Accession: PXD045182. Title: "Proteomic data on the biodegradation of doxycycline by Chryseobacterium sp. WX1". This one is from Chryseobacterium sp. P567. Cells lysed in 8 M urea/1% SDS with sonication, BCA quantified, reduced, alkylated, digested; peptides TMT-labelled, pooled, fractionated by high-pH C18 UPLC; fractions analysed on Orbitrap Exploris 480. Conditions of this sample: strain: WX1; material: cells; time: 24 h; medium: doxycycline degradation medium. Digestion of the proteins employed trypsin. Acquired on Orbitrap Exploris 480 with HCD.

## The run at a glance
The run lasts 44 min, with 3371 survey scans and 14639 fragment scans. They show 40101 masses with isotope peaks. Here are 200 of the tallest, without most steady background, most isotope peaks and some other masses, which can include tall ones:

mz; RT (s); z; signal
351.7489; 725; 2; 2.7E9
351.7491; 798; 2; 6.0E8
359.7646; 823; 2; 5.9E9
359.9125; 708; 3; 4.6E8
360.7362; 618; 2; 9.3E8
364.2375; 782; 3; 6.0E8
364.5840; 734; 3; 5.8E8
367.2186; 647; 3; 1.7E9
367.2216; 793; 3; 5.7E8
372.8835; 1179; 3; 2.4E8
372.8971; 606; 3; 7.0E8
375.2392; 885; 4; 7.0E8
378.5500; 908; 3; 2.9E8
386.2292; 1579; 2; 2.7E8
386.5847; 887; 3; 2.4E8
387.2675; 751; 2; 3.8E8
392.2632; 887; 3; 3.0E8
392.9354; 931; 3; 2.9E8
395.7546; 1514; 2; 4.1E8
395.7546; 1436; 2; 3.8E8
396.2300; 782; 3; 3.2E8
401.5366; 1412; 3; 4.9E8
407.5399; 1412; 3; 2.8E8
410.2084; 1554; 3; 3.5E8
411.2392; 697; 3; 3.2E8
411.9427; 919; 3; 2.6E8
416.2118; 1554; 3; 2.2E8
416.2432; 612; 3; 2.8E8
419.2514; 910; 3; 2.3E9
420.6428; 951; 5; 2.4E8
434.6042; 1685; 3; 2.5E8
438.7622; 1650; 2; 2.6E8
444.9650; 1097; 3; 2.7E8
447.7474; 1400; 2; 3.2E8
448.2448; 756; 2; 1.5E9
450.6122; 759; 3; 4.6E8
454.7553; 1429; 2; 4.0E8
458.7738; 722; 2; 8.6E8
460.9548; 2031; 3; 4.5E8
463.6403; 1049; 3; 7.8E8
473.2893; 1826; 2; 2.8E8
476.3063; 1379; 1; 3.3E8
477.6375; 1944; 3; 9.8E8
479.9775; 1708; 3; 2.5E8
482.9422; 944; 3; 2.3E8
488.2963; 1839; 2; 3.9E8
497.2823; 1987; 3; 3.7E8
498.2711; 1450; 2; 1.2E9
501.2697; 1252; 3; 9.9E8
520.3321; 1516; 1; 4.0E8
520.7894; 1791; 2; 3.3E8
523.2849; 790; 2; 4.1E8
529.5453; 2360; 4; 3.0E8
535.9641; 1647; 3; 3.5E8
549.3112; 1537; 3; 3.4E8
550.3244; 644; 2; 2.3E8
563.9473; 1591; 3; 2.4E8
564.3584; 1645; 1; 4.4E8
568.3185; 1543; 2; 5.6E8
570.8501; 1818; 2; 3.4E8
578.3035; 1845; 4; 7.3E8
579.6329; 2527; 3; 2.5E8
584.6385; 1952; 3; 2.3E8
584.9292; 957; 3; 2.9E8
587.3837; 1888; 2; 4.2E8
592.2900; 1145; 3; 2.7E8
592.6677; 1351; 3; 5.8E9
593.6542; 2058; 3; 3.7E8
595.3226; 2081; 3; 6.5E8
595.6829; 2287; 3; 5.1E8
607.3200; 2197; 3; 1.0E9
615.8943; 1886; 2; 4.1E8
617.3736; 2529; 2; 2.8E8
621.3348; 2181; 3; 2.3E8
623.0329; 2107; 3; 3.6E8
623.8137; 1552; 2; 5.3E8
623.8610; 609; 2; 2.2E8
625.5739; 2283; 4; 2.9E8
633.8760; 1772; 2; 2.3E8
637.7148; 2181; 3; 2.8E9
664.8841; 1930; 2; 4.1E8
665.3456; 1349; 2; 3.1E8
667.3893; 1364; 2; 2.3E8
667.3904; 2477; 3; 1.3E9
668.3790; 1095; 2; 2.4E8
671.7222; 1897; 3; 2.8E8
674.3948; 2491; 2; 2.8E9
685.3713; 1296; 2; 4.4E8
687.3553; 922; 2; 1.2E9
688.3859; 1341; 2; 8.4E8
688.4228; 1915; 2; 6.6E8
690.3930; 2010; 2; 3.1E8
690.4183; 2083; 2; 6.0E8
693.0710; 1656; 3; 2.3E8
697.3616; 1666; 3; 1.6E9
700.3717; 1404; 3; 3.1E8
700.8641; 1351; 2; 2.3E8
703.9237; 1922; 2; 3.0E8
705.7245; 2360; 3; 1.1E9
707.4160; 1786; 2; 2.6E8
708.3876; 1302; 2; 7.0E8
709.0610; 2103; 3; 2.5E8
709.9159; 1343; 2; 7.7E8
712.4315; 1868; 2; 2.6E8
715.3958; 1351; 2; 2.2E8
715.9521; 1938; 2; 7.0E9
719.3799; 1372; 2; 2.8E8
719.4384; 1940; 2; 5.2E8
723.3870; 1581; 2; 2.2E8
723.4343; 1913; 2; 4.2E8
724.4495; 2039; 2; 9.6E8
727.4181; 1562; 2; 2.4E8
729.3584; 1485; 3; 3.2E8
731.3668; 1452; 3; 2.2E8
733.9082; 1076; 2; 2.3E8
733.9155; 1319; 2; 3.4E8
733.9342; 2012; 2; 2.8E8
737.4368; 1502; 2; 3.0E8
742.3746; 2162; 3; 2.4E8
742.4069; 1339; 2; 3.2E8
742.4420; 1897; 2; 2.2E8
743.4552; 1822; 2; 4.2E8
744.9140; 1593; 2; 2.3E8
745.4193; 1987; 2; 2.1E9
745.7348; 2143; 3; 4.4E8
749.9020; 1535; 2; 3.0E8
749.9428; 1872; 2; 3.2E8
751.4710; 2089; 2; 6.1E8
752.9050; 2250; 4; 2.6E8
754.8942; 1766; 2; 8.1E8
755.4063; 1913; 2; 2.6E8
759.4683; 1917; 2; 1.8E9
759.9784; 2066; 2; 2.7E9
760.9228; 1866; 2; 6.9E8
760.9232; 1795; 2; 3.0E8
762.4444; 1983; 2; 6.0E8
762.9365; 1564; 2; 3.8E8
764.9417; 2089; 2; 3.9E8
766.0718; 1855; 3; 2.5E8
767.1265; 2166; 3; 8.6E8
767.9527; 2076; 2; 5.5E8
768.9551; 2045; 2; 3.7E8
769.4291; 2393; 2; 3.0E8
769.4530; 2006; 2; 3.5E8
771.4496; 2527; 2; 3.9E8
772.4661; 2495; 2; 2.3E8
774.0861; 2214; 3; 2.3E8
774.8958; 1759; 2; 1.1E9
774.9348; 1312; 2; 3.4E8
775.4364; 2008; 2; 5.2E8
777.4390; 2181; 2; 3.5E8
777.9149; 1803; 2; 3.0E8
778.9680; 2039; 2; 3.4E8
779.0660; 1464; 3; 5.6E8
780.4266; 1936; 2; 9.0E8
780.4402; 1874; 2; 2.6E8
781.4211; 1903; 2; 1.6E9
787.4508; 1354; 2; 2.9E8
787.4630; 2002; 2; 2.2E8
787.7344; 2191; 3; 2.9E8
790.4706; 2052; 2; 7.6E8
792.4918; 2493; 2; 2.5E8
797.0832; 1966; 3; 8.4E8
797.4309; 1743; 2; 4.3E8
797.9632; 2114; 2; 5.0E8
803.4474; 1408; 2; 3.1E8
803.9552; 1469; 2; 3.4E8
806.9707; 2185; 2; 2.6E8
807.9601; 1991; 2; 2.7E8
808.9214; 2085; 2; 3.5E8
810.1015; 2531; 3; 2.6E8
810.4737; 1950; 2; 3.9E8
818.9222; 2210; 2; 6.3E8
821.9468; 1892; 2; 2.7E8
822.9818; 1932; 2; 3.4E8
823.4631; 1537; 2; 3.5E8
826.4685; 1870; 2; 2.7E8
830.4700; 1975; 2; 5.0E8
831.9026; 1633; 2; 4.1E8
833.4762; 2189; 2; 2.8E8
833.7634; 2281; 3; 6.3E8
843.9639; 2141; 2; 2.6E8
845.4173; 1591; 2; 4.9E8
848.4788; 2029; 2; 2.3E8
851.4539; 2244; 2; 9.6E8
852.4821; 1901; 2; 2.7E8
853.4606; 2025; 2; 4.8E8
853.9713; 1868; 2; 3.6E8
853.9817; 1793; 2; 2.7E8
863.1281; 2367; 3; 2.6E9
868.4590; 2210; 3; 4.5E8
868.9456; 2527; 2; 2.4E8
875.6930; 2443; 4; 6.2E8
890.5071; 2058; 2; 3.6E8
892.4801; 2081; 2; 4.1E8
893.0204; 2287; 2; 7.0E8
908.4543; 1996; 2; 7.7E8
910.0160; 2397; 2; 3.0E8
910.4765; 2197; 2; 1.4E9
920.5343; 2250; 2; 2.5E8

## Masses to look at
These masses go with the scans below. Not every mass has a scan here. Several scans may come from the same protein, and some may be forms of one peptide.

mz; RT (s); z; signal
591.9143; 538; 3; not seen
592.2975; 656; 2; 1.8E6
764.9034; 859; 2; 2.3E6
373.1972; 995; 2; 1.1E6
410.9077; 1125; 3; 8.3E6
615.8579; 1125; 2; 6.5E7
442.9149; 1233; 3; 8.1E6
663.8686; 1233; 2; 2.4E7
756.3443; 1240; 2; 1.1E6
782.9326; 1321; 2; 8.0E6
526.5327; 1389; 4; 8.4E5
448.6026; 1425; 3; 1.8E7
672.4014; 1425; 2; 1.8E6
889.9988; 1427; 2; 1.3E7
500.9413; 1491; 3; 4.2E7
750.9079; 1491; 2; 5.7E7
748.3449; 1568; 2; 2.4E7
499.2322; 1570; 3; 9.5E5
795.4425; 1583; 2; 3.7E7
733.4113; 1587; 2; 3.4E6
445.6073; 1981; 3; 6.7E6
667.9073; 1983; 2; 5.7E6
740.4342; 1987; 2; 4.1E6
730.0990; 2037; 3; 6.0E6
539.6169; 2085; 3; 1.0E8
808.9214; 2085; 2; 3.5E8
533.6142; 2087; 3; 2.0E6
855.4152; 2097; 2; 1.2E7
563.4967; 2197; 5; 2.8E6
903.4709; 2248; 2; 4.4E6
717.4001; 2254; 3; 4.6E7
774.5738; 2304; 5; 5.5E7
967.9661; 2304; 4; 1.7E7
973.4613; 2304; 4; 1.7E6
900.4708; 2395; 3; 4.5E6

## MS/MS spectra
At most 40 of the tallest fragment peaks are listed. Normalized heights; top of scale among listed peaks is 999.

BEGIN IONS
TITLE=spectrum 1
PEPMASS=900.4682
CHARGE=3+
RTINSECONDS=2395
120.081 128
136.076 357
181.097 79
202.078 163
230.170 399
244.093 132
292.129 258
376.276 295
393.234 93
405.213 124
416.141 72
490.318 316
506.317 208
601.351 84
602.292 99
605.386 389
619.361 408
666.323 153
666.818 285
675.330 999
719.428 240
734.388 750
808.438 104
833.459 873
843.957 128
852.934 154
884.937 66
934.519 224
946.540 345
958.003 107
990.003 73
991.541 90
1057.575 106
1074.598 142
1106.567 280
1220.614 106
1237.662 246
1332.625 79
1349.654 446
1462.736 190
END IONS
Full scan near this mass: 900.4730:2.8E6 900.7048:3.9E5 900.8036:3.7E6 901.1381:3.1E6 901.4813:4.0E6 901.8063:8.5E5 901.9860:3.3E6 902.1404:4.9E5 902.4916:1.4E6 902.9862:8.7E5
Annotated peaks: [(376.276, "y1"), (490.318, "y2"), (619.361, "y3"), (734.388, "y4"), (946.540, "y6"), (1074.598, "y7"), (1237.662, "y8"), (393.234, "b1"), (506.317, "b2"), (605.386, "b3"), (719.428, "b4"), (934.519, "b6"), (991.541, "b7"), (1106.567, "b8"), (1220.614, "b9"), (1349.654, "b10"), (1462.736, "b11"), (601.351, "y3-H2O"), (1057.575, "y7-NH3"), (1332.625, "b10-NH3"), (244.093, "int(NE)"), (292.129, "int(YQ)"), (405.213, "int(IYQ)"), (416.141, "int(GDNE)"), (136.076, "imm(Y)"), (230.170, "intact tag")]
Best match: [+229.1629]-YLVNNTGDNEIYQLVDENK[+229.1629]
ID confidence: confident, 99%
Source protein: N-acetylmuramoyl-L-alanine amidase (AOB46_20050, A0A0N0ZW36, Chryseobacterium indologenes)

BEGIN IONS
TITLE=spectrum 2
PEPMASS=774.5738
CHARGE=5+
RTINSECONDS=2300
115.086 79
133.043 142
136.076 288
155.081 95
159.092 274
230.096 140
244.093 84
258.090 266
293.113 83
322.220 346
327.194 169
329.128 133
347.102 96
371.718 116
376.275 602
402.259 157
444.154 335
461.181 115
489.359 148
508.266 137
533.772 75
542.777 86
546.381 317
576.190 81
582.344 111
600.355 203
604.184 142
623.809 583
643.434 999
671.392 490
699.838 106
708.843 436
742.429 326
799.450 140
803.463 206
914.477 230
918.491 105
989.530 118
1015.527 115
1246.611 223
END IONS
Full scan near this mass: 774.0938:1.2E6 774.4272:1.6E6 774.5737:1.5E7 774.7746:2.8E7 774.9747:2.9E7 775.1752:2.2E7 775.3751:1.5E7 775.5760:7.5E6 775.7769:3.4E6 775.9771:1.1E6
Annotated peaks: [(376.275, "y1"), (489.359, "y2"), (546.381, "y3"), (643.434, "y4"), (322.220, "y4²⁺"), (803.463, "y5"), (918.491, "y6"), (989.530, "y7"), (1246.611, "y9"), (623.809, "y9²⁺"), (402.259, "b2"), (600.355, "b4"), (671.392, "b5"), (742.429, "b6"), (799.450, "b7"), (914.477, "b8"), (1015.527, "b9"), (582.344, "b4-H2O"), (155.081, "int(PG)"), (230.096, "int(PC[+57.0215]-CO)"), (244.093, "int(EN)"), (258.090, "int(PC[+57.0215])"), (293.113, "int(YE)"), (329.128, "int(PC[+57.0215]A)"), (347.102, "int(C[+57.0215]AD)"), (444.154, "int(PC[+57.0215]AD)"), (604.184, "int(PC[+57.0215]ADC[+57.0215])"), (133.043, "imm(C(cam))"), (136.076, "imm(Y)"), (159.092, "imm(W)")]
Best match: [+229.1629]-ATPTAAGDTSENALDWAGTYEATVPC[+57.0215]ADC[+57.0215]PGIK[+229.1629]
ID confidence: fairly confident, 90%
Source protein: Copper resistance protein NlpE (EU348_11790, A0A411DU31, Chryseobacterium indologenes)

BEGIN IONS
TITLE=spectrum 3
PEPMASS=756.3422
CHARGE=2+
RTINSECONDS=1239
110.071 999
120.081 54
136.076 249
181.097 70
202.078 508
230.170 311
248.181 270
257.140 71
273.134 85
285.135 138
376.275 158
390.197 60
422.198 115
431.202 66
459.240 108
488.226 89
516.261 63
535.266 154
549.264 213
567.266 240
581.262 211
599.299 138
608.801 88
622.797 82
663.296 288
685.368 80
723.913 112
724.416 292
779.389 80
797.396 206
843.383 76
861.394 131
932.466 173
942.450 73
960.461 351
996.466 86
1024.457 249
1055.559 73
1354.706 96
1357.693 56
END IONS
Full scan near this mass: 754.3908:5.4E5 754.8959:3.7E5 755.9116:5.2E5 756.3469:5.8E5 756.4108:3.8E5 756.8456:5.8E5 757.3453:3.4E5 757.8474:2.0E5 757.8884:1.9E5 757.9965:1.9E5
Annotated peaks: [(488.226, "y4"), (459.240, "b2"), (516.261, "b3"), (663.296, "b4"), (861.394, "b6"), (1024.457, "b7"), (581.262, "b8²⁺"), (599.299, "b4-CH4SO"), (797.396, "b6-CH4SO"), (843.383, "b6-H2O"), (960.461, "b7-CH4SO"), (996.466, "a7"), (110.071, "imm(H)"), (120.081, "imm(F)"), (136.076, "imm(Y)"), (230.170, "intact tag")]
Best match: [+229.1629]-NDGM[+15.9949]PTYHFAN
ID confidence: confident, 99%
Source protein: Glutamate--tRNA ligase (gltX, A0AAD1DV95, Chryseobacterium indologenes)

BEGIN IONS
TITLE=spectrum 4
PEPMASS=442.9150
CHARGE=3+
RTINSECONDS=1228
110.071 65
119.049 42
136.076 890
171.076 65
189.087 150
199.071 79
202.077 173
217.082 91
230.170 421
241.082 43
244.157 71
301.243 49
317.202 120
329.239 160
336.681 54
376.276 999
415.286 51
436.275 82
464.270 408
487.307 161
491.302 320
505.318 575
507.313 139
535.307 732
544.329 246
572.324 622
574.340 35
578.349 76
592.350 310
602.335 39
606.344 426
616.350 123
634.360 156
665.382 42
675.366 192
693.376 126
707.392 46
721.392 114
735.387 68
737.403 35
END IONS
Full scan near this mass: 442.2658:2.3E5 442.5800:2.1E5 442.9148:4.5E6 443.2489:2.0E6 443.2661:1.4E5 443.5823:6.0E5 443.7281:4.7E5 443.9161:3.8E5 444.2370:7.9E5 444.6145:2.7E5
Annotated peaks: [(376.276, "y1"), (505.318, "y2"), (634.360, "y3"), (721.392, "y4"), (317.202, "b1"), (464.270, "b2"), (535.307, "b3"), (606.344, "b4"), (693.376, "b5"), (487.307, "y2-H2O"), (244.157, "y2-H2O²⁺"), (616.350, "y3-H2O"), (675.366, "b5-H2O"), (436.275, "a2"), (507.313, "a3"), (578.349, "a4"), (665.382, "a5"), (189.087, "int(SE-CO)"), (199.071, "int(SE-H2O)"), (217.082, "int(SE)"), (230.170, "intact tag")]
Best match: [+229.1629]-SFAASEEK[+229.1629]
ID confidence: confident, 99%
Source protein: 30S ribosomal protein THX (EG352_12575, A0AAD1DVV0, Chryseobacterium indologenes)

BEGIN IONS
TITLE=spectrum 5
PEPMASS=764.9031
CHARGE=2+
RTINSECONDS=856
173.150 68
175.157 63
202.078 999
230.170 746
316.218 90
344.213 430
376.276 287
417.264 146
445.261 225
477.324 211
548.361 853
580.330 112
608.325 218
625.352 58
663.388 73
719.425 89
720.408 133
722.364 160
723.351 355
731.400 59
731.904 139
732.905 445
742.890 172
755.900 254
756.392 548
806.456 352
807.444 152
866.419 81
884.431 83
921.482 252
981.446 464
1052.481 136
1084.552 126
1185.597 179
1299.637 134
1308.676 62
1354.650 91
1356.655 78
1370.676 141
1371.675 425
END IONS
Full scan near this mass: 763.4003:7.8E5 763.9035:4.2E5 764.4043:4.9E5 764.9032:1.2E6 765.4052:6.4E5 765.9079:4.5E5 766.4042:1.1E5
Annotated peaks: [(376.276, "y1"), (477.324, "y2"), (548.361, "y3"), (663.388, "y4"), (720.408, "y5"), (807.444, "y6"), (921.482, "y7"), (1084.552, "y8"), (1185.597, "y9"), (344.213, "b1"), (445.261, "b2"), (608.325, "b3"), (722.364, "b4"), (866.419, "b6"), (981.446, "b7"), (1052.481, "b8"), (316.218, "a1"), (417.264, "a2"), (580.330, "a3"), (755.900, "precursor-H2O²⁺"), (756.392, "precursor-NH3²⁺"), (230.170, "intact tag")]
Best match: [+229.1629]-NTYNSGN[+0.9840]ATK[+229.1629]
ID confidence: confident, 99%
Source protein: Metallophosphoesterase (EU348_14125, A0A411DPF9, Chryseobacterium indologenes)

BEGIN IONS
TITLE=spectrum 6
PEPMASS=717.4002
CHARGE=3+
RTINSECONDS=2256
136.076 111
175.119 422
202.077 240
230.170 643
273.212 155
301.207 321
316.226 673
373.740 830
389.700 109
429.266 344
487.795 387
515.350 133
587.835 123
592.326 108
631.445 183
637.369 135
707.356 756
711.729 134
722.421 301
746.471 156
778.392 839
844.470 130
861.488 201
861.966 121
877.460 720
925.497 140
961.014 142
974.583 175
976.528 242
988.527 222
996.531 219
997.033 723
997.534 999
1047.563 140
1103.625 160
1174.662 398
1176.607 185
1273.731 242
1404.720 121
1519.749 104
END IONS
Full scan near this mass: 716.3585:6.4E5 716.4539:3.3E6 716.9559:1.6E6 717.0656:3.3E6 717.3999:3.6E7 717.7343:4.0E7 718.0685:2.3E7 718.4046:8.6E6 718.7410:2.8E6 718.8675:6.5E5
Annotated peaks: [(175.119, "y1"), (631.445, "y3"), (316.226, "y3²⁺"), (746.471, "y4"), (373.740, "y4²⁺"), (974.583, "y6"), (487.795, "y6²⁺"), (1103.625, "y7"), (1174.662, "y8"), (587.835, "y8²⁺"), (1273.731, "y9"), (637.369, "y9²⁺"), (722.421, "y11²⁺"), (925.497, "y14²⁺"), (301.207, "b1"), (429.266, "b2"), (592.326, "b3"), (707.356, "b4"), (778.392, "b5"), (877.460, "b6"), (976.528, "b7"), (1047.563, "b8"), (1176.607, "b9"), (1404.720, "b11"), (1519.749, "b12"), (515.350, "y2-NH3"), (844.470, "y5-NH3"), (273.212, "a1"), (711.729, "precursor-NH3³⁺"), (136.076, "imm(Y)"), (230.170, "intact tag")]
Best match: [+229.1629]-AQYDAVVAELDDVK[+229.1629]R
ID confidence: confident, 99%
Source protein: Biotin/lipoyl-binding protein (EU348_02920, A0A411DIS1, Chryseobacterium indologenes)

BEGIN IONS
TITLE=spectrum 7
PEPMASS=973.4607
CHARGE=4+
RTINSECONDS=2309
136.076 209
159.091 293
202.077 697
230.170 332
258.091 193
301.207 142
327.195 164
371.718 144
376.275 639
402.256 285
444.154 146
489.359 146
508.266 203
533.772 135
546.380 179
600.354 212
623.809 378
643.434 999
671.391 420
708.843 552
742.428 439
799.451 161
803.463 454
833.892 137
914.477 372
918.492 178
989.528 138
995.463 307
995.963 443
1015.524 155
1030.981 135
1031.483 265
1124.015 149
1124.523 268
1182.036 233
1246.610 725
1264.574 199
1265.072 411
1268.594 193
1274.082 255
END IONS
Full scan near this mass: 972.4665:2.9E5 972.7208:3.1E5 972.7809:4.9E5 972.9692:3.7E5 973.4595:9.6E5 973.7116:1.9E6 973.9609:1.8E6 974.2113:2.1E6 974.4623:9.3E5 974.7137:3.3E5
Relative to scan 2, this peptide measures about 21.98 Da heavier. The peaks in common include scan 2's y2, y3, y4, y5, y6, y7, y9 and y9²⁺.
Annotated peaks: [(376.275, "y1"), (489.359, "y2"), (546.380, "y3"), (643.434, "y4"), (803.463, "y5"), (918.492, "y6"), (989.528, "y7"), (1246.610, "y9"), (623.809, "y9²⁺"), (995.463, "y16²⁺"), (1030.981, "y17²⁺"), (1124.015, "y18²⁺"), (301.207, "b1"), (402.256, "b2"), (600.354, "b4"), (671.391, "b5"), (742.428, "b6"), (799.451, "b7"), (914.477, "b8"), (1015.524, "b9"), (1265.072, "y21-NH3²⁺"), (258.091, "int(PC[+57.0215])"), (444.154, "int(PC[+57.0215]AD)"), (136.076, "imm(Y)"), (159.091, "imm(W)"), (230.170, "intact tag"), (995.963, "y16²⁺+i"), (1031.483, "y17²⁺+i"), (1124.523, "y18²⁺+i")]
Best match: [+229.1629]-ATPTAAGDTSENALDWAGTYEATVPC[+57.0215]ADC[+57.0215]PGIK[+229.1629] with a sodium ion in place of a proton (+21.982 Da); the site is not settled
ID confidence: fairly confident, 90%
Source protein: Copper resistance protein NlpE (EU348_11790, A0A411DU31, Chryseobacterium indologenes)

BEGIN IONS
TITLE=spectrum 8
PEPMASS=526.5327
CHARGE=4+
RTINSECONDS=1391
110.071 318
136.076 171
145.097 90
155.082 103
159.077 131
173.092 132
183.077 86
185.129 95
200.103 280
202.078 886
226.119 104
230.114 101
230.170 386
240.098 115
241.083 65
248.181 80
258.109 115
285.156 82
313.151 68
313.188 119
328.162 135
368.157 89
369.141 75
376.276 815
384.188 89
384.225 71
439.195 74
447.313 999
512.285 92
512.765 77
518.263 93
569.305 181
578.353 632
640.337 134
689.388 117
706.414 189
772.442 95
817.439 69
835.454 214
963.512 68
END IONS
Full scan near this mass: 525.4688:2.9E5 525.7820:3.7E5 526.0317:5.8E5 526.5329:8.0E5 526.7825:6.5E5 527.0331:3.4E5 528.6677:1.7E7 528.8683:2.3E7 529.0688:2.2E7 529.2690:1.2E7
Annotated peaks: [(376.276, "y1"), (447.313, "y2"), (578.353, "y3"), (706.414, "y4"), (835.454, "y5"), (963.512, "y6"), (185.129, "b2"), (313.188, "b3"), (384.225, "b4"), (512.285, "b5"), (569.305, "b6"), (640.337, "b7"), (689.388, "y4-NH3"), (817.439, "y5-H2O"), (145.097, "int(AT-CO)"), (155.082, "int(AT-H2O)"), (159.077, "int(SA)"), (173.092, "int(AT)"), (200.103, "int(AQ)"), (230.114, "int(SAA)"), (240.098, "int(QE-H2O)"), (258.109, "int(QE)"), (328.162, "int(QAQ)"), (230.170, "intact tag")]
Best match: IAQAQGAVSAATAQEQMAK[+229.1629]
ID confidence: confident, 99%
Source protein: Biotin/lipoyl-binding protein (EU348_02920, A0A411DIS1, Chryseobacterium indologenes)

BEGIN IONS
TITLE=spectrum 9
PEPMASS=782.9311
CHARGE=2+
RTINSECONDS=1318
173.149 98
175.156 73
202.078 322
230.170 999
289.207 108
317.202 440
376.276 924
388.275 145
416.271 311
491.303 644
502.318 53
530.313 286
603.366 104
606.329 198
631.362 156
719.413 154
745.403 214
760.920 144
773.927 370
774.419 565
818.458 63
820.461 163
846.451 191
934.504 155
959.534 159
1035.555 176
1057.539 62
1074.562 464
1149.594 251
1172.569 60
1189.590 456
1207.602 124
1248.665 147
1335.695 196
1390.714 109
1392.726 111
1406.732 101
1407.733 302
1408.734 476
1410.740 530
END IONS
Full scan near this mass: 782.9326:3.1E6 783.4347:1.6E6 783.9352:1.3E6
Annotated peaks: [(376.276, "y1"), (491.303, "y2"), (606.329, "y3"), (719.413, "y4"), (820.461, "y5"), (934.504, "y6"), (1035.555, "y7"), (1149.594, "y8"), (1248.665, "y9"), (317.202, "b1"), (416.271, "b2"), (530.313, "b3"), (631.362, "b4"), (745.403, "b5"), (846.451, "b6"), (959.534, "b7"), (1074.562, "b8"), (1189.590, "b9"), (1057.539, "b8-NH3"), (1172.569, "b9-NH3"), (289.207, "a1"), (388.275, "a2"), (502.318, "a3"), (603.366, "a4"), (818.458, "a6"), (773.927, "precursor-H2O²⁺"), (774.419, "precursor-NH3²⁺"), (230.170, "intact tag")]
Best match: [+229.1629]-SVNTNTLDDK[+229.1629]
ID confidence: confident, 99%
Source protein: Glutamate--tRNA ligase (gltX, A0AAD1DV95, Chryseobacterium indologenes)

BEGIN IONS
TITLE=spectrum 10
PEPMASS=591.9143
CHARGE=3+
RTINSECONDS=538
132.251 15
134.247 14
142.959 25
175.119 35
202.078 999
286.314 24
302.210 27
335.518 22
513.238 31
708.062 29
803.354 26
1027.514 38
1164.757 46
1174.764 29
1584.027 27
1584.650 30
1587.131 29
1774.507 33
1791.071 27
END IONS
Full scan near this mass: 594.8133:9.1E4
Annotated peaks: nothing assigned
Best match: unassigned

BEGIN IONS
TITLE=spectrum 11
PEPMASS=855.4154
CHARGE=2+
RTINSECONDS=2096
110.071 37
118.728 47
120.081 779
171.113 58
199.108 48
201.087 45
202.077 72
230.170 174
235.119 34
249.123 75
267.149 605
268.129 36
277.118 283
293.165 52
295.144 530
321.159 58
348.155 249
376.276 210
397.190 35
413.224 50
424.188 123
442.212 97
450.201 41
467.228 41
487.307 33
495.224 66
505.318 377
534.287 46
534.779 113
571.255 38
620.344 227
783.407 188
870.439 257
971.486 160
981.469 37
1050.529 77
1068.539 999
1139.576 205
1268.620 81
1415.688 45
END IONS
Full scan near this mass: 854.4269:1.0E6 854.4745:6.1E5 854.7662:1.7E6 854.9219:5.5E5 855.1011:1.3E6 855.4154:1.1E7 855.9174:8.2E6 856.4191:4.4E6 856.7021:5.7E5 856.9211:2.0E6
Annotated peaks: [(376.276, "y1"), (505.318, "y2"), (620.344, "y3"), (783.407, "y4"), (870.439, "y5"), (971.486, "y6"), (1068.539, "y7"), (534.779, "y7²⁺"), (1139.576, "y8"), (1268.620, "y9"), (1415.688, "y10"), (295.144, "b2"), (442.212, "b3"), (571.255, "b4"), (487.307, "y2-H2O"), (1050.529, "y7-H2O"), (267.149, "a2"), (171.113, "int(PT-CO)"), (199.108, "int(PT)"), (201.087, "int(EA)"), (249.123, "int(FE-CO)"), (277.118, "int(FE)"), (348.155, "int(FEA)"), (424.188, "int(FFE)"), (495.224, "int(FFEA)"), (120.081, "imm(F)"), (230.170, "intact tag")]
Best match: FFFEAPTSYDEK[+229.1629]
ID confidence: confident, 99%
Source protein: Glutamate--tRNA ligase (gltX, A0AAD1DV95, Chryseobacterium indologenes)

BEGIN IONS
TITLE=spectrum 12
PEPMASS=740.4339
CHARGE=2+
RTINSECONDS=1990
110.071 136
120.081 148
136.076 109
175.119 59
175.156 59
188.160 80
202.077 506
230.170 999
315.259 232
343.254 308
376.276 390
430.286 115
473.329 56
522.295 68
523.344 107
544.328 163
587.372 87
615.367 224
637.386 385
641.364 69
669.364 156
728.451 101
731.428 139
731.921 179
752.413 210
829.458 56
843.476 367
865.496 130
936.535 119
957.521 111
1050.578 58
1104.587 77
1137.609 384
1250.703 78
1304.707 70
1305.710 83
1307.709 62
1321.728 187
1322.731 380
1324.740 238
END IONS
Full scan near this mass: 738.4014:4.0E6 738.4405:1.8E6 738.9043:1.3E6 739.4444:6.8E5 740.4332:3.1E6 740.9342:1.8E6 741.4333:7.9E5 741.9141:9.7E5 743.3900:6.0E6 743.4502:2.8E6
Annotated peaks: [(376.276, "y1"), (523.344, "y2"), (637.386, "y3"), (752.413, "y4"), (865.496, "y5"), (936.535, "y6"), (1050.578, "y7"), (1137.609, "y8"), (343.254, "b1"), (430.286, "b2"), (544.328, "b3"), (615.367, "b4"), (728.451, "b5"), (843.476, "b6"), (957.521, "b7"), (1104.587, "b8"), (315.259, "a1"), (587.372, "a4"), (731.428, "precursor-H2O²⁺"), (731.921, "precursor-NH3²⁺"), (120.081, "imm(F)"), (230.170, "intact tag")]
Best match: [+229.1629]-ISNAIN[+0.9840]NFK[+229.1629]
ID confidence: confident, 99%
Source protein: Glutamate--tRNA ligase (gltX, A0AAD1DV95, Chryseobacterium indologenes)

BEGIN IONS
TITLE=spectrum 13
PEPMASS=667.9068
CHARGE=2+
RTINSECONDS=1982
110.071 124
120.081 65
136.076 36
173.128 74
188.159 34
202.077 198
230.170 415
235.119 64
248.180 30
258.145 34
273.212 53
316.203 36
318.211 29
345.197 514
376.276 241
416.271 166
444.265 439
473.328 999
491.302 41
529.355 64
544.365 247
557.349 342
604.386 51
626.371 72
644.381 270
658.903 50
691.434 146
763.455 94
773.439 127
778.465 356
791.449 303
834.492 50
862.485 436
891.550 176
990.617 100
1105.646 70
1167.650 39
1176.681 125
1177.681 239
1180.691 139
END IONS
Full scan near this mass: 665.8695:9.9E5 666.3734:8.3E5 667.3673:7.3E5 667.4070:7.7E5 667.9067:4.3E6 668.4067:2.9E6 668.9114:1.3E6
Annotated peaks: [(376.276, "y1"), (473.328, "y2"), (544.365, "y3"), (691.434, "y4"), (778.465, "y5"), (891.550, "y6"), (990.617, "y7"), (345.197, "b1"), (444.265, "b2"), (557.349, "b3"), (644.381, "b4"), (791.449, "b5"), (862.485, "b6"), (626.371, "b4-H2O"), (773.439, "b5-H2O"), (416.271, "a2"), (529.355, "a3"), (763.455, "a5"), (834.492, "a6"), (658.903, "precursor-H2O²⁺"), (120.081, "imm(F)"), (230.170, "intact tag")]
Best match: [+229.1629]-DVISFAPK[+229.1629]
ID confidence: confident, 99%
Source protein: Biotin/lipoyl-binding protein (EU348_02920, A0A411DIS1, Chryseobacterium indologenes)

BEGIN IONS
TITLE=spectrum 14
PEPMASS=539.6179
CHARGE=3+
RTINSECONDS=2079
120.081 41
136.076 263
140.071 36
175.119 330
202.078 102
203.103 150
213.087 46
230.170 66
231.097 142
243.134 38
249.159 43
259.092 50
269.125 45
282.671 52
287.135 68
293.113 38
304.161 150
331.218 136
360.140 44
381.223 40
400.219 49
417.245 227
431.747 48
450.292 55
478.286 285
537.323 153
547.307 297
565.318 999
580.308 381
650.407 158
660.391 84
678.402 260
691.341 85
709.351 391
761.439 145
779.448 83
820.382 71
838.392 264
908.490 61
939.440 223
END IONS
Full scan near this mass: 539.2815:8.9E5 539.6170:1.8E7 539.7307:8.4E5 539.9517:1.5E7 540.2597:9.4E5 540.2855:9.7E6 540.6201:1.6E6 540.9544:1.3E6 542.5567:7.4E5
Annotated peaks: [(175.119, "y1"), (304.161, "y2"), (417.245, "y3"), (580.308, "y4"), (709.351, "y5"), (838.392, "y6"), (939.440, "y7"), (331.218, "b1"), (478.286, "b2"), (565.318, "b3"), (678.402, "b4"), (779.448, "b5"), (908.490, "b6"), (287.135, "y2-NH3"), (400.219, "y3-NH3"), (691.341, "y5-H2O"), (820.382, "y6-H2O"), (547.307, "b3-H2O"), (660.391, "b4-H2O"), (761.439, "b5-H2O"), (450.292, "a2"), (537.323, "a3"), (650.407, "a4"), (203.103, "int(TE-CO)"), (213.087, "int(TE-H2O)"), (231.097, "int(TE)"), (243.134, "int(LE)"), (259.092, "int(EE)"), (293.113, "int(EY)"), (360.140, "int(TEE)"), (120.081, "imm(F)"), (136.076, "imm(Y)"), (230.170, "intact tag")]
Best match: [+229.1629]-TFSITEEYLER
ID confidence: confident, 99%
Source protein: Copper resistance protein NlpE (EU348_11790, A0A411DU31, Chryseobacterium indologenes)

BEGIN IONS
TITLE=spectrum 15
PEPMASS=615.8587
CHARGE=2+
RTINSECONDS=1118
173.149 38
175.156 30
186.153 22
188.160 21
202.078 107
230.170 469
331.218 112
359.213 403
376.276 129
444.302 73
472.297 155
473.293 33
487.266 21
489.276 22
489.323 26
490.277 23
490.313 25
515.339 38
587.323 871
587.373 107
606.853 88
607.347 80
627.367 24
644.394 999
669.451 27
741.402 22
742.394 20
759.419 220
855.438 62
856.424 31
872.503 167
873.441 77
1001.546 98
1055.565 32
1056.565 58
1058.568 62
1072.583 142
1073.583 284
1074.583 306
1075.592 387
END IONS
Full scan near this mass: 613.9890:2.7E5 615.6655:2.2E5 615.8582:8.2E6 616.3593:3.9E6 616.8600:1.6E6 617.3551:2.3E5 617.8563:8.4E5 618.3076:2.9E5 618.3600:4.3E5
Annotated peaks: [(376.276, "y1"), (490.313, "y2"), (587.373, "y3"), (644.394, "y4"), (759.419, "y5"), (872.503, "y6"), (359.213, "b1"), (472.297, "b2"), (587.323, "b3"), (741.402, "b5"), (855.438, "b6"), (473.293, "y2-NH3"), (627.367, "y4-NH3"), (742.394, "y5-NH3"), (331.218, "a1"), (444.302, "a2"), (606.853, "precursor-H2O²⁺"), (607.347, "precursor-NH3²⁺"), (230.170, "intact tag")]
Best match: [+229.1629]-EIDGPNK[+229.1629]
ID confidence: confident, 99%
Source protein: Copper resistance protein NlpE (EU348_11790, A0A411DU31, Chryseobacterium indologenes)

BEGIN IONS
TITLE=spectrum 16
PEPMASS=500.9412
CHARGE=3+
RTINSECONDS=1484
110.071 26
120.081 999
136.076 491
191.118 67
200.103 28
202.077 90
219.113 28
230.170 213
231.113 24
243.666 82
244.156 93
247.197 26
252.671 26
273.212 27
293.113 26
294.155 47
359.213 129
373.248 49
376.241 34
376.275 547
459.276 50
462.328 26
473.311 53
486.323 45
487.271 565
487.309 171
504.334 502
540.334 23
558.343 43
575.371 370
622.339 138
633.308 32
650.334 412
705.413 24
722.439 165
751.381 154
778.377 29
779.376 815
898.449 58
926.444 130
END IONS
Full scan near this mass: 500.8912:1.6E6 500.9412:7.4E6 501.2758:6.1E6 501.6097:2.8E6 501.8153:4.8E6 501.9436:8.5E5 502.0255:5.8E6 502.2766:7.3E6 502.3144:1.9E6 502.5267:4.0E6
Annotated peaks: [(376.275, "y1"), (504.334, "y2"), (252.671, "y2²⁺"), (575.371, "y3"), (722.439, "y4"), (359.213, "b1"), (487.271, "b2"), (650.334, "b3"), (779.376, "b4"), (926.444, "b5"), (486.323, "y2-H2O"), (487.309, "y2-NH3"), (244.156, "y2-NH3²⁺"), (558.343, "y3-NH3"), (705.413, "y4-NH3"), (633.308, "b3-NH3"), (459.276, "a2"), (622.339, "a3"), (751.381, "a4"), (898.449, "a5"), (191.118, "int(FA-CO)"), (200.103, "int(AQ)"), (219.113, "int(FA)"), (293.113, "int(YE)"), (120.081, "imm(F)"), (136.076, "imm(Y)"), (230.170, "intact tag")]
Best match: [+229.1629]-EQYEFAQK[+229.1629]
ID confidence: confident, 99%
Source protein: Biotin/lipoyl-binding protein (EU348_02920, A0A411DIS1, Chryseobacterium indologenes)

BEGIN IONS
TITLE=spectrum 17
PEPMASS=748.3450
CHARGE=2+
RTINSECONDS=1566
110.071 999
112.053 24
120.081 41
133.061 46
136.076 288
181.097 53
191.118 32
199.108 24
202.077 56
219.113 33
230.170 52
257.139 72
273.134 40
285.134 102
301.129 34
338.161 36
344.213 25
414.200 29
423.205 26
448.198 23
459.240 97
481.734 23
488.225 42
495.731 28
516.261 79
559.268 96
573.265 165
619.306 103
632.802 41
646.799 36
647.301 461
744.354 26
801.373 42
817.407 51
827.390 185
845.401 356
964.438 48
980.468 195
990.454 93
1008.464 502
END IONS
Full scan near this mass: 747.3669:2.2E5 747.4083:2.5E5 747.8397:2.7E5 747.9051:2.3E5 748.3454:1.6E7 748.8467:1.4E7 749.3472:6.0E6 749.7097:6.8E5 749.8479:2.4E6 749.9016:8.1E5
Against scan 3, the neutral mass is about 15.99 Da lighter. The peaks in common include that scan's b2, b3 and y4. Shifted by that mass, divided by the ion's charge: that scan's b4 to 647.301, b6 to 845.401, b7 to 1008.464, b8²⁺ to 573.265.
Annotated peaks: [(133.061, "y1"), (488.225, "y4"), (344.213, "b1"), (459.240, "b2"), (516.261, "b3"), (647.301, "b4"), (744.354, "b5"), (845.401, "b6"), (1008.464, "b7"), (573.265, "b8²⁺"), (646.799, "b9²⁺"), (827.390, "b6-H2O"), (990.454, "b7-H2O"), (619.306, "a4"), (817.407, "a6"), (980.468, "a7"), (181.097, "int(PT-H2O)"), (191.118, "int(FA-CO)"), (199.108, "int(PT)"), (219.113, "int(FA)"), (257.139, "int(HF-CO)"), (273.134, "int(YH-CO)"), (285.134, "int(HF)"), (301.129, "int(YH)"), (448.198, "int(YHF)"), (110.071, "imm(H)"), (120.081, "imm(F)"), (136.076, "imm(Y)"), (230.170, "intact tag")]
Best match: [+229.1629]-NDGMPTYHFAN
ID confidence: confident, 99%
Source protein: Glutamate--tRNA ligase (gltX, A0AAD1DV95, Chryseobacterium indologenes)

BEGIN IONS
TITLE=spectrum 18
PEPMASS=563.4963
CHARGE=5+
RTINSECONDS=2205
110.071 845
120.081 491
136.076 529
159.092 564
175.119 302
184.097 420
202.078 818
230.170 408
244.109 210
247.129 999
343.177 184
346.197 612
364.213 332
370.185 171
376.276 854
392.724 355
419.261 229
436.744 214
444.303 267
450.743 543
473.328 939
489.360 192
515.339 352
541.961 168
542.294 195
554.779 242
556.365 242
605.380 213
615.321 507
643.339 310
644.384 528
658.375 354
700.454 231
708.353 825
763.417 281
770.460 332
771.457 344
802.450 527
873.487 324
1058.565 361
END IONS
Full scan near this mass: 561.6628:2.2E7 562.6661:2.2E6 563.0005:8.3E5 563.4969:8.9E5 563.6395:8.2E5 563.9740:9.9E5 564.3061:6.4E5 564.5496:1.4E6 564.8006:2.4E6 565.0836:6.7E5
Annotated peaks: [(376.276, "y1"), (473.328, "y2"), (700.454, "y4"), (419.261, "y5²⁺"), (643.339, "y9²⁺"), (763.417, "b4"), (450.743, "b5²⁺"), (615.321, "b8²⁺"), (708.353, "b10²⁺"), (110.071, "imm(H)"), (120.081, "imm(F)"), (136.076, "imm(Y)"), (230.170, "intact tag")]
Best match: [+229.1629]-YIQEHLTDADIDDAFHNLPK[+229.1629]
ID confidence: fairly confident, 90%
Source protein: Metallophosphoesterase (EU348_14125, A0A411DPF9, Chryseobacterium indologenes)

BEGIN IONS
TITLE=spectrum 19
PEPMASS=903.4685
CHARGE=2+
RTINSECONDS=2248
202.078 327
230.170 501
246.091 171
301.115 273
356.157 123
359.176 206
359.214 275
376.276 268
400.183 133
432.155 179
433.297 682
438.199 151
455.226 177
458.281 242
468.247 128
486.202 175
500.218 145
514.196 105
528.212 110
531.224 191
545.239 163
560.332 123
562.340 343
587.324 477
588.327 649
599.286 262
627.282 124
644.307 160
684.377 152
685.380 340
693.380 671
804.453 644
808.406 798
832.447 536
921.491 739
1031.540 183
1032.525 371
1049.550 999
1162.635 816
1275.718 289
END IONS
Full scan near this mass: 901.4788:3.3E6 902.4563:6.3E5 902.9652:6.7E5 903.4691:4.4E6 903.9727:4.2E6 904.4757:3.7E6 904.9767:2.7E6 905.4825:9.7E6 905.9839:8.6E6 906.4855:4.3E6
Annotated peaks: [(376.276, "y1"), (433.297, "y2"), (562.340, "y3"), (693.380, "y4"), (808.406, "y5"), (921.491, "y6"), (1049.550, "y7"), (1162.635, "y8"), (1275.718, "y9"), (400.183, "b4"), (531.224, "b5"), (644.307, "b6"), (1031.540, "y7-H2O"), (1032.525, "y7-NH3"), (514.196, "b5-NH3"), (627.282, "b6-NH3"), (246.091, "int(NM)"), (301.115, "int(GEN)"), (359.176, "int(NML)"), (432.155, "int(GENM)"), (230.170, "intact tag")]
Best match: VGENMLIQLDMEGK[+229.1629]
ID confidence: confident, 99%
Source protein: Copper resistance protein NlpE (EU348_11790, A0A411DU31, Chryseobacterium indologenes)

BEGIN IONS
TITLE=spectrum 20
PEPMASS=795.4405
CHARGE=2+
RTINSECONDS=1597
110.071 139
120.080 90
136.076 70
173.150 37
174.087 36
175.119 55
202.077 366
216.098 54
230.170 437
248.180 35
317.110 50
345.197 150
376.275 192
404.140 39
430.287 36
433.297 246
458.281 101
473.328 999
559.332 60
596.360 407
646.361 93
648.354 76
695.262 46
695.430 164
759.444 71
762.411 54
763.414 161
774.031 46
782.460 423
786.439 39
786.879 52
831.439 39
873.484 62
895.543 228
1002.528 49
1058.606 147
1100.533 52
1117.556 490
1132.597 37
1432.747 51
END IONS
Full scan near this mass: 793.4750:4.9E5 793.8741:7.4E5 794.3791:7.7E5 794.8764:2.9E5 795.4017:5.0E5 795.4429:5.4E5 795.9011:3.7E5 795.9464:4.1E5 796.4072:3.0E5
Annotated peaks: [(376.275, "y1"), (473.328, "y2"), (831.439, "y5"), (1132.597, "y8"), (345.197, "b1"), (458.281, "b2"), (559.332, "b3"), (646.361, "b4"), (759.444, "b5"), (873.484, "b6"), (1002.528, "b7"), (1117.556, "b8"), (1100.533, "b8-NH3"), (430.287, "a2"), (786.439, "precursor-H2O²⁺"), (230.170, "intact tag")]
Best match: [+229.1629]-DITSLNEDPK[+229.1629]
ID confidence: tentative, 50%
Other contenders: [+229.1629]-DLTSLNEDPK[+229.1629] [tentative, 50%]
Source protein: SusD/RagB family nutrient-binding outer membrane lipoprotein (AOB46_06795, A0A0N0ZWQ4, Chryseobacterium indologenes)

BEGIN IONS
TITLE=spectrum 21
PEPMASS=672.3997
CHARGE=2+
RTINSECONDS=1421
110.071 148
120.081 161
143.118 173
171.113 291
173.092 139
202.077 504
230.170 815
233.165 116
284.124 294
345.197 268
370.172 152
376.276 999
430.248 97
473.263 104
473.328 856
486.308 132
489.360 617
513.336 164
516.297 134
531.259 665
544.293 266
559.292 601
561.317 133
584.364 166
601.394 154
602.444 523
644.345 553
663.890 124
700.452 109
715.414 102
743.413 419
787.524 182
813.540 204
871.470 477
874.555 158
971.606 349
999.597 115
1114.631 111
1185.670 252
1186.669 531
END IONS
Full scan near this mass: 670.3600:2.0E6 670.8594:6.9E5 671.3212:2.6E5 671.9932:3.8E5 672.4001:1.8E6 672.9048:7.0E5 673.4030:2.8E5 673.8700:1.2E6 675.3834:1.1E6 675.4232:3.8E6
Annotated peaks: [(376.276, "y1"), (473.328, "y2"), (700.452, "y4"), (813.540, "y5"), (999.597, "y7"), (345.197, "b1"), (531.259, "b3"), (644.345, "b4"), (743.413, "b5"), (871.470, "b6"), (584.364, "y3-NH3"), (715.414, "a5"), (663.890, "precursor-NH3²⁺"), (230.170, "intact tag")]
Best match: [+229.1629]-DADLVQPK[+229.1629]
ID confidence: confident, 99%
Source protein: a variant or close relative of Flavin reductase family protein (EU348_15495, A0A411DQ53, Chryseobacterium indologenes)

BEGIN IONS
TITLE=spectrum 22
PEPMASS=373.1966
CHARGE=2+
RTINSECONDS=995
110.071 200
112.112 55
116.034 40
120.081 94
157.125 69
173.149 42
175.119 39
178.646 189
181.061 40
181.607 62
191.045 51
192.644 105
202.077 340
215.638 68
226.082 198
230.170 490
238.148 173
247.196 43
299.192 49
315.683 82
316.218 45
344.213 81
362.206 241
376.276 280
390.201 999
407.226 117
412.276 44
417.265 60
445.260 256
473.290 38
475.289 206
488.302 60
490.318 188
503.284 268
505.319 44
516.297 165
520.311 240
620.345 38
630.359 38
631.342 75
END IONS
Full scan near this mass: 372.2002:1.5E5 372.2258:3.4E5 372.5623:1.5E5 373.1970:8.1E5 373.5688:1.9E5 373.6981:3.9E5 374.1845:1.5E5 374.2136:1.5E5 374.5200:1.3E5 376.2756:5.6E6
Annotated peaks: nothing assigned
Best match: not identified

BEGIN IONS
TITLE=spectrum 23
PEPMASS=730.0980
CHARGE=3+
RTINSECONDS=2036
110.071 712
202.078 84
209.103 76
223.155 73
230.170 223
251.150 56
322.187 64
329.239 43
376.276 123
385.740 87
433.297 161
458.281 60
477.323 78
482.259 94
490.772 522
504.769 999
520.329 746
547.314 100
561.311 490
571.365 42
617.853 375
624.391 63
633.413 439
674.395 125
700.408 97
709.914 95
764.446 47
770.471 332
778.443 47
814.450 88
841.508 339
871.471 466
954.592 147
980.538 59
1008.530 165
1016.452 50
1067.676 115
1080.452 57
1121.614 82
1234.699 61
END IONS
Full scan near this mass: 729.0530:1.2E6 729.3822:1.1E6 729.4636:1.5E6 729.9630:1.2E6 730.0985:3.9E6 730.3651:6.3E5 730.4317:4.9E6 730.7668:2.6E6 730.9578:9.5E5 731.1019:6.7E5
Annotated peaks: [(376.276, "y1"), (433.297, "y2"), (520.329, "y3"), (633.413, "y4"), (770.471, "y5"), (385.740, "y5²⁺"), (841.508, "y6"), (954.592, "y7"), (1067.676, "y8"), (329.239, "b1"), (458.281, "b2"), (571.365, "b3"), (700.408, "b4"), (814.450, "b5"), (871.471, "b6"), (1008.530, "b7"), (504.769, "b7²⁺"), (1121.614, "b8"), (561.311, "b8²⁺"), (1234.699, "b9"), (617.853, "b9²⁺"), (674.395, "b10²⁺"), (709.914, "b11²⁺"), (778.443, "b12²⁺"), (980.538, "a7"), (209.103, "int(AH)"), (223.155, "int(HI-CO)"), (251.150, "int(HI)"), (322.187, "int(IAH)"), (110.071, "imm(H)"), (230.170, "intact tag")]
Best match: [+229.1629]-VELENGHILIAHISGK[+229.1629]
ID confidence: confident, 99%
Source protein: Translation initiation factor IF-1 (infA, A0A0N0IVB2, Chryseobacterium indologenes)

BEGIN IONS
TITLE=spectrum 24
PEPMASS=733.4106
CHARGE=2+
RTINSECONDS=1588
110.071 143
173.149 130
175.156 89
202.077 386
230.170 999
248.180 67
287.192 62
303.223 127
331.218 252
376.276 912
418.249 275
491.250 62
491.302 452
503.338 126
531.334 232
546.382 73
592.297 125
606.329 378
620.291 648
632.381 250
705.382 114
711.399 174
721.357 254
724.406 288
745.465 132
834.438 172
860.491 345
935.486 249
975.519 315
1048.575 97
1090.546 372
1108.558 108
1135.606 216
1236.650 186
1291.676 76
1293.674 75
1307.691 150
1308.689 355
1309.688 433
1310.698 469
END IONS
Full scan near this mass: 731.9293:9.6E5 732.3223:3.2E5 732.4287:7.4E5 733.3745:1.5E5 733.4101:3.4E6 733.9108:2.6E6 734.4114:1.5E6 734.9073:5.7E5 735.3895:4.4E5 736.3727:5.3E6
Annotated peaks: [(376.276, "y1"), (491.302, "y2"), (606.329, "y3"), (721.357, "y4"), (834.438, "y5"), (935.486, "y6"), (1048.575, "y7"), (1135.606, "y8"), (331.218, "b1"), (418.249, "b2"), (531.334, "b3"), (632.381, "b4"), (745.465, "b5"), (860.491, "b6"), (975.519, "b7"), (1090.546, "b8"), (303.223, "a1"), (503.338, "a3"), (724.406, "precursor-H2O²⁺"), (230.170, "intact tag")]
Best match: [+229.1629]-TSLTLN[+0.9840]DDK[+229.1629]
ID confidence: confident, 99%
Source protein: Copper resistance protein NlpE (EU348_11790, A0A411DU31, Chryseobacterium indologenes)

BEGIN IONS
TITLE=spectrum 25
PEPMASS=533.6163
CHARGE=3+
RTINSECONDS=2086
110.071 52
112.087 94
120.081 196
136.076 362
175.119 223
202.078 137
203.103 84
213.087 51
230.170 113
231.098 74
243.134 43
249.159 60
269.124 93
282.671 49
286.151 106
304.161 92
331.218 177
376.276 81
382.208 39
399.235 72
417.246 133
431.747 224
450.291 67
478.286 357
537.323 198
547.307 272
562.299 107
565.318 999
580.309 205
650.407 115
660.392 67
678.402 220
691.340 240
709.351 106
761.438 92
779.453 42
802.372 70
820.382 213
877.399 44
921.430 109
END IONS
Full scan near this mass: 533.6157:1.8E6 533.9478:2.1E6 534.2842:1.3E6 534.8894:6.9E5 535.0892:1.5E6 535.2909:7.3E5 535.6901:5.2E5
Compared with scan 14, the neutral mass is about 18.00 Da lighter. Shared peaks include scan 14's b3, b4, b5, y1, y2, y3, y4 and y5. Moved by the same mass: scan 14's y6 to 820.382, y7 to 921.430.
Annotated peaks: [(175.119, "y1"), (304.161, "y2"), (417.246, "y3"), (580.309, "y4"), (709.351, "y5"), (820.382, "y6"), (921.430, "y7"), (331.218, "b1"), (478.286, "b2"), (565.318, "b3"), (678.402, "b4"), (779.453, "b5"), (286.151, "y2-H2O"), (399.235, "y3-H2O"), (562.299, "y4-H2O"), (691.340, "y5-H2O"), (802.372, "y6-H2O"), (547.307, "b3-H2O"), (660.392, "b4-H2O"), (761.438, "b5-H2O"), (450.291, "a2"), (537.323, "a3"), (650.407, "a4"), (213.087, "int(TE[-18.0106])"), (243.134, "int(LE)"), (112.087, "imm(R-NH3)"), (120.081, "imm(F)"), (136.076, "imm(Y)"), (230.170, "intact tag")]
Best match: [+229.1629]-TFSITE[-18.0106]EYLER
ID confidence: tentative, 55%
Other contenders: [+229.1629]-TFSITEE[-18.0106]YLER [doubtful, 15%]; [+229.1629]-TFSITEEYLE[-18.0106]R [doubtful, 15%]
Source protein: Copper resistance protein NlpE (EU348_11790, A0A411DU31, Chryseobacterium indologenes)

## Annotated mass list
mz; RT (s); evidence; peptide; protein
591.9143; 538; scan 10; no label; -
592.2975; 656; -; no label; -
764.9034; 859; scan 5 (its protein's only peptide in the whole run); [+229.1629]-NTYNSGN[+0.9840]ATK[+229.1629]; Metallophosphoesterase (A0A411DPF9) (rests on one peptide)
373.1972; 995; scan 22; no label; -
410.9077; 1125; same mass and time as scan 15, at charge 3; [+229.1629]-EIDGPNK[+229.1629]; Copper resistance protein NlpE (A0A411DU31)
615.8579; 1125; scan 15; [+229.1629]-EIDGPNK[+229.1629]; Copper resistance protein NlpE (A0A411DU31)
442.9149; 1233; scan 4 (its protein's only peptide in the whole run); [+229.1629]-SFAASEEK[+229.1629]; 30S ribosomal protein THX (A0AAD1DVV0) (rests on one peptide)
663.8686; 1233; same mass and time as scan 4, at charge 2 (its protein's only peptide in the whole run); [+229.1629]-SFAASEEK[+229.1629]; 30S ribosomal protein THX (A0AAD1DVV0) (rests on one peptide)
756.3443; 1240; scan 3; [+229.1629]-NDGM[+15.9949]PTYHFAN; gltX
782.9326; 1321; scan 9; [+229.1629]-SVNTNTLDDK[+229.1629]; gltX
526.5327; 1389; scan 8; IAQAQGAVSAATAQEQMAK[+229.1629]; Biotin/lipoyl-binding protein (A0A411DIS1)
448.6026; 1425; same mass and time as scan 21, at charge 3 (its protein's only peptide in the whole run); [+229.1629]-DADLVQPK[+229.1629]; a variant or close relative of Flavin reductase family protein (A0A411DQ53) (rests on one peptide)
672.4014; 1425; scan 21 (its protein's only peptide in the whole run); [+229.1629]-DADLVQPK[+229.1629]; a variant or close relative of Flavin reductase family protein (A0A411DQ53) (rests on one peptide)
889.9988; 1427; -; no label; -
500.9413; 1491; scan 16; [+229.1629]-EQYEFAQK[+229.1629]; Biotin/lipoyl-binding protein (A0A411DIS1)
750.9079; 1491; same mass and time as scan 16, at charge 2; [+229.1629]-EQYEFAQK[+229.1629]; Biotin/lipoyl-binding protein (A0A411DIS1)
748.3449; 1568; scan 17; [+229.1629]-NDGMPTYHFAN; gltX
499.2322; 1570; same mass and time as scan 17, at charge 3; [+229.1629]-NDGMPTYHFAN; gltX
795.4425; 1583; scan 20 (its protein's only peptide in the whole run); [+229.1629]-DITSLNEDPK[+229.1629] (I or L uncertain); SusD/RagB family nutrient-binding outer membrane lipoprotein (A0A0N0ZWQ4) (rests on one peptide)
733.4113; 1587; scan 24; [+229.1629]-TSLTLN[+0.9840]DDK[+229.1629]; Copper resistance protein NlpE (A0A411DU31)
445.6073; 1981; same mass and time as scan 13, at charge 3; [+229.1629]-DVISFAPK[+229.1629]; Biotin/lipoyl-binding protein (A0A411DIS1)
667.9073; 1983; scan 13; [+229.1629]-DVISFAPK[+229.1629]; Biotin/lipoyl-binding protein (A0A411DIS1)
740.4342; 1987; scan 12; [+229.1629]-ISNAIN[+0.9840]NFK[+229.1629]; gltX
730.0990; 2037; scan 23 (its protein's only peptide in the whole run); [+229.1629]-VELENGHILIAHISGK[+229.1629]; infA (rests on one peptide)
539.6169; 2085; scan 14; [+229.1629]-TFSITEEYLER; Copper resistance protein NlpE (A0A411DU31)
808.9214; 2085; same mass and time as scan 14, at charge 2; [+229.1629]-TFSITEEYLER; Copper resistance protein NlpE (A0A411DU31)
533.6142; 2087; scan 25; [+229.1629]-TFSITE[-18.0106]EYLER (site uncertain); Copper resistance protein NlpE (A0A411DU31)
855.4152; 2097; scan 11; FFFEAPTSYDEK[+229.1629]; gltX
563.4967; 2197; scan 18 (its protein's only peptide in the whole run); [+229.1629]-YIQEHLTDADIDDAFHNLPK[+229.1629]; Metallophosphoesterase (A0A411DPF9) (rests on one peptide)
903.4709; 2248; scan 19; VGENMLIQLDMEGK[+229.1629]; Copper resistance protein NlpE (A0A411DU31)
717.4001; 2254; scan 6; [+229.1629]-AQYDAVVAELDDVK[+229.1629]R; Biotin/lipoyl-binding protein (A0A411DIS1)
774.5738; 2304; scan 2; [+229.1629]-ATPTAAGDTSENALDWAGTYEATVPC[+57.0215]ADC[+57.0215]PGIK[+229.1629]; Copper resistance protein NlpE (A0A411DU31)
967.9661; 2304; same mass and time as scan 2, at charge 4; [+229.1629]-ATPTAAGDTSENALDWAGTYEATVPC[+57.0215]ADC[+57.0215]PGIK[+229.1629]; Copper resistance protein NlpE (A0A411DU31)
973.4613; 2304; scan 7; [+229.1629]-ATPTAAGDTSENALDWAGTYEATVPC[+57.0215]ADC[+57.0215]PGIK[+229.1629] with a sodium ion in place of a proton (+21.982 Da) (unlocalised); Copper resistance protein NlpE (A0A411DU31)
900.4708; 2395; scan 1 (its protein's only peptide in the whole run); [+229.1629]-YLVNNTGDNEIYQLVDENK[+229.1629]; N-acetylmuramoyl-L-alanine amidase (A0A0N0ZW36) (rests on one peptide)

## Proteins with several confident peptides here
- Scans 2, 7, 14, 15, 19, 24 and 25: 5 peptides of Copper resistance protein NlpE (EU348_11790, A0A411DU31, Chryseobacterium indologenes). These scans cover residues 48-100 and 132-152 of its 160 residues.
- Scans 3, 9, 11, 12 and 17: 4 peptides of Glutamate--tRNA ligase (gltX, A0AAD1DV95, Chryseobacterium indologenes). These scans cover residues 182-191, 196-206, 401-412 and 494-502 of its 502 residues.
- Scans 5 and 18: 2 peptides of Metallophosphoesterase (EU348_14125, A0A411DPF9, Chryseobacterium indologenes). These scans cover residues 707-726 and 864-873 of its 1238 residues.
- Scans 6, 8, 13 and 16: 4 peptides of Biotin/lipoyl-binding protein (EU348_02920, A0A411DIS1, Chryseobacterium indologenes). These scans cover residues 35-42, 76-94, 114-121 and 152-166 of its 318 residues.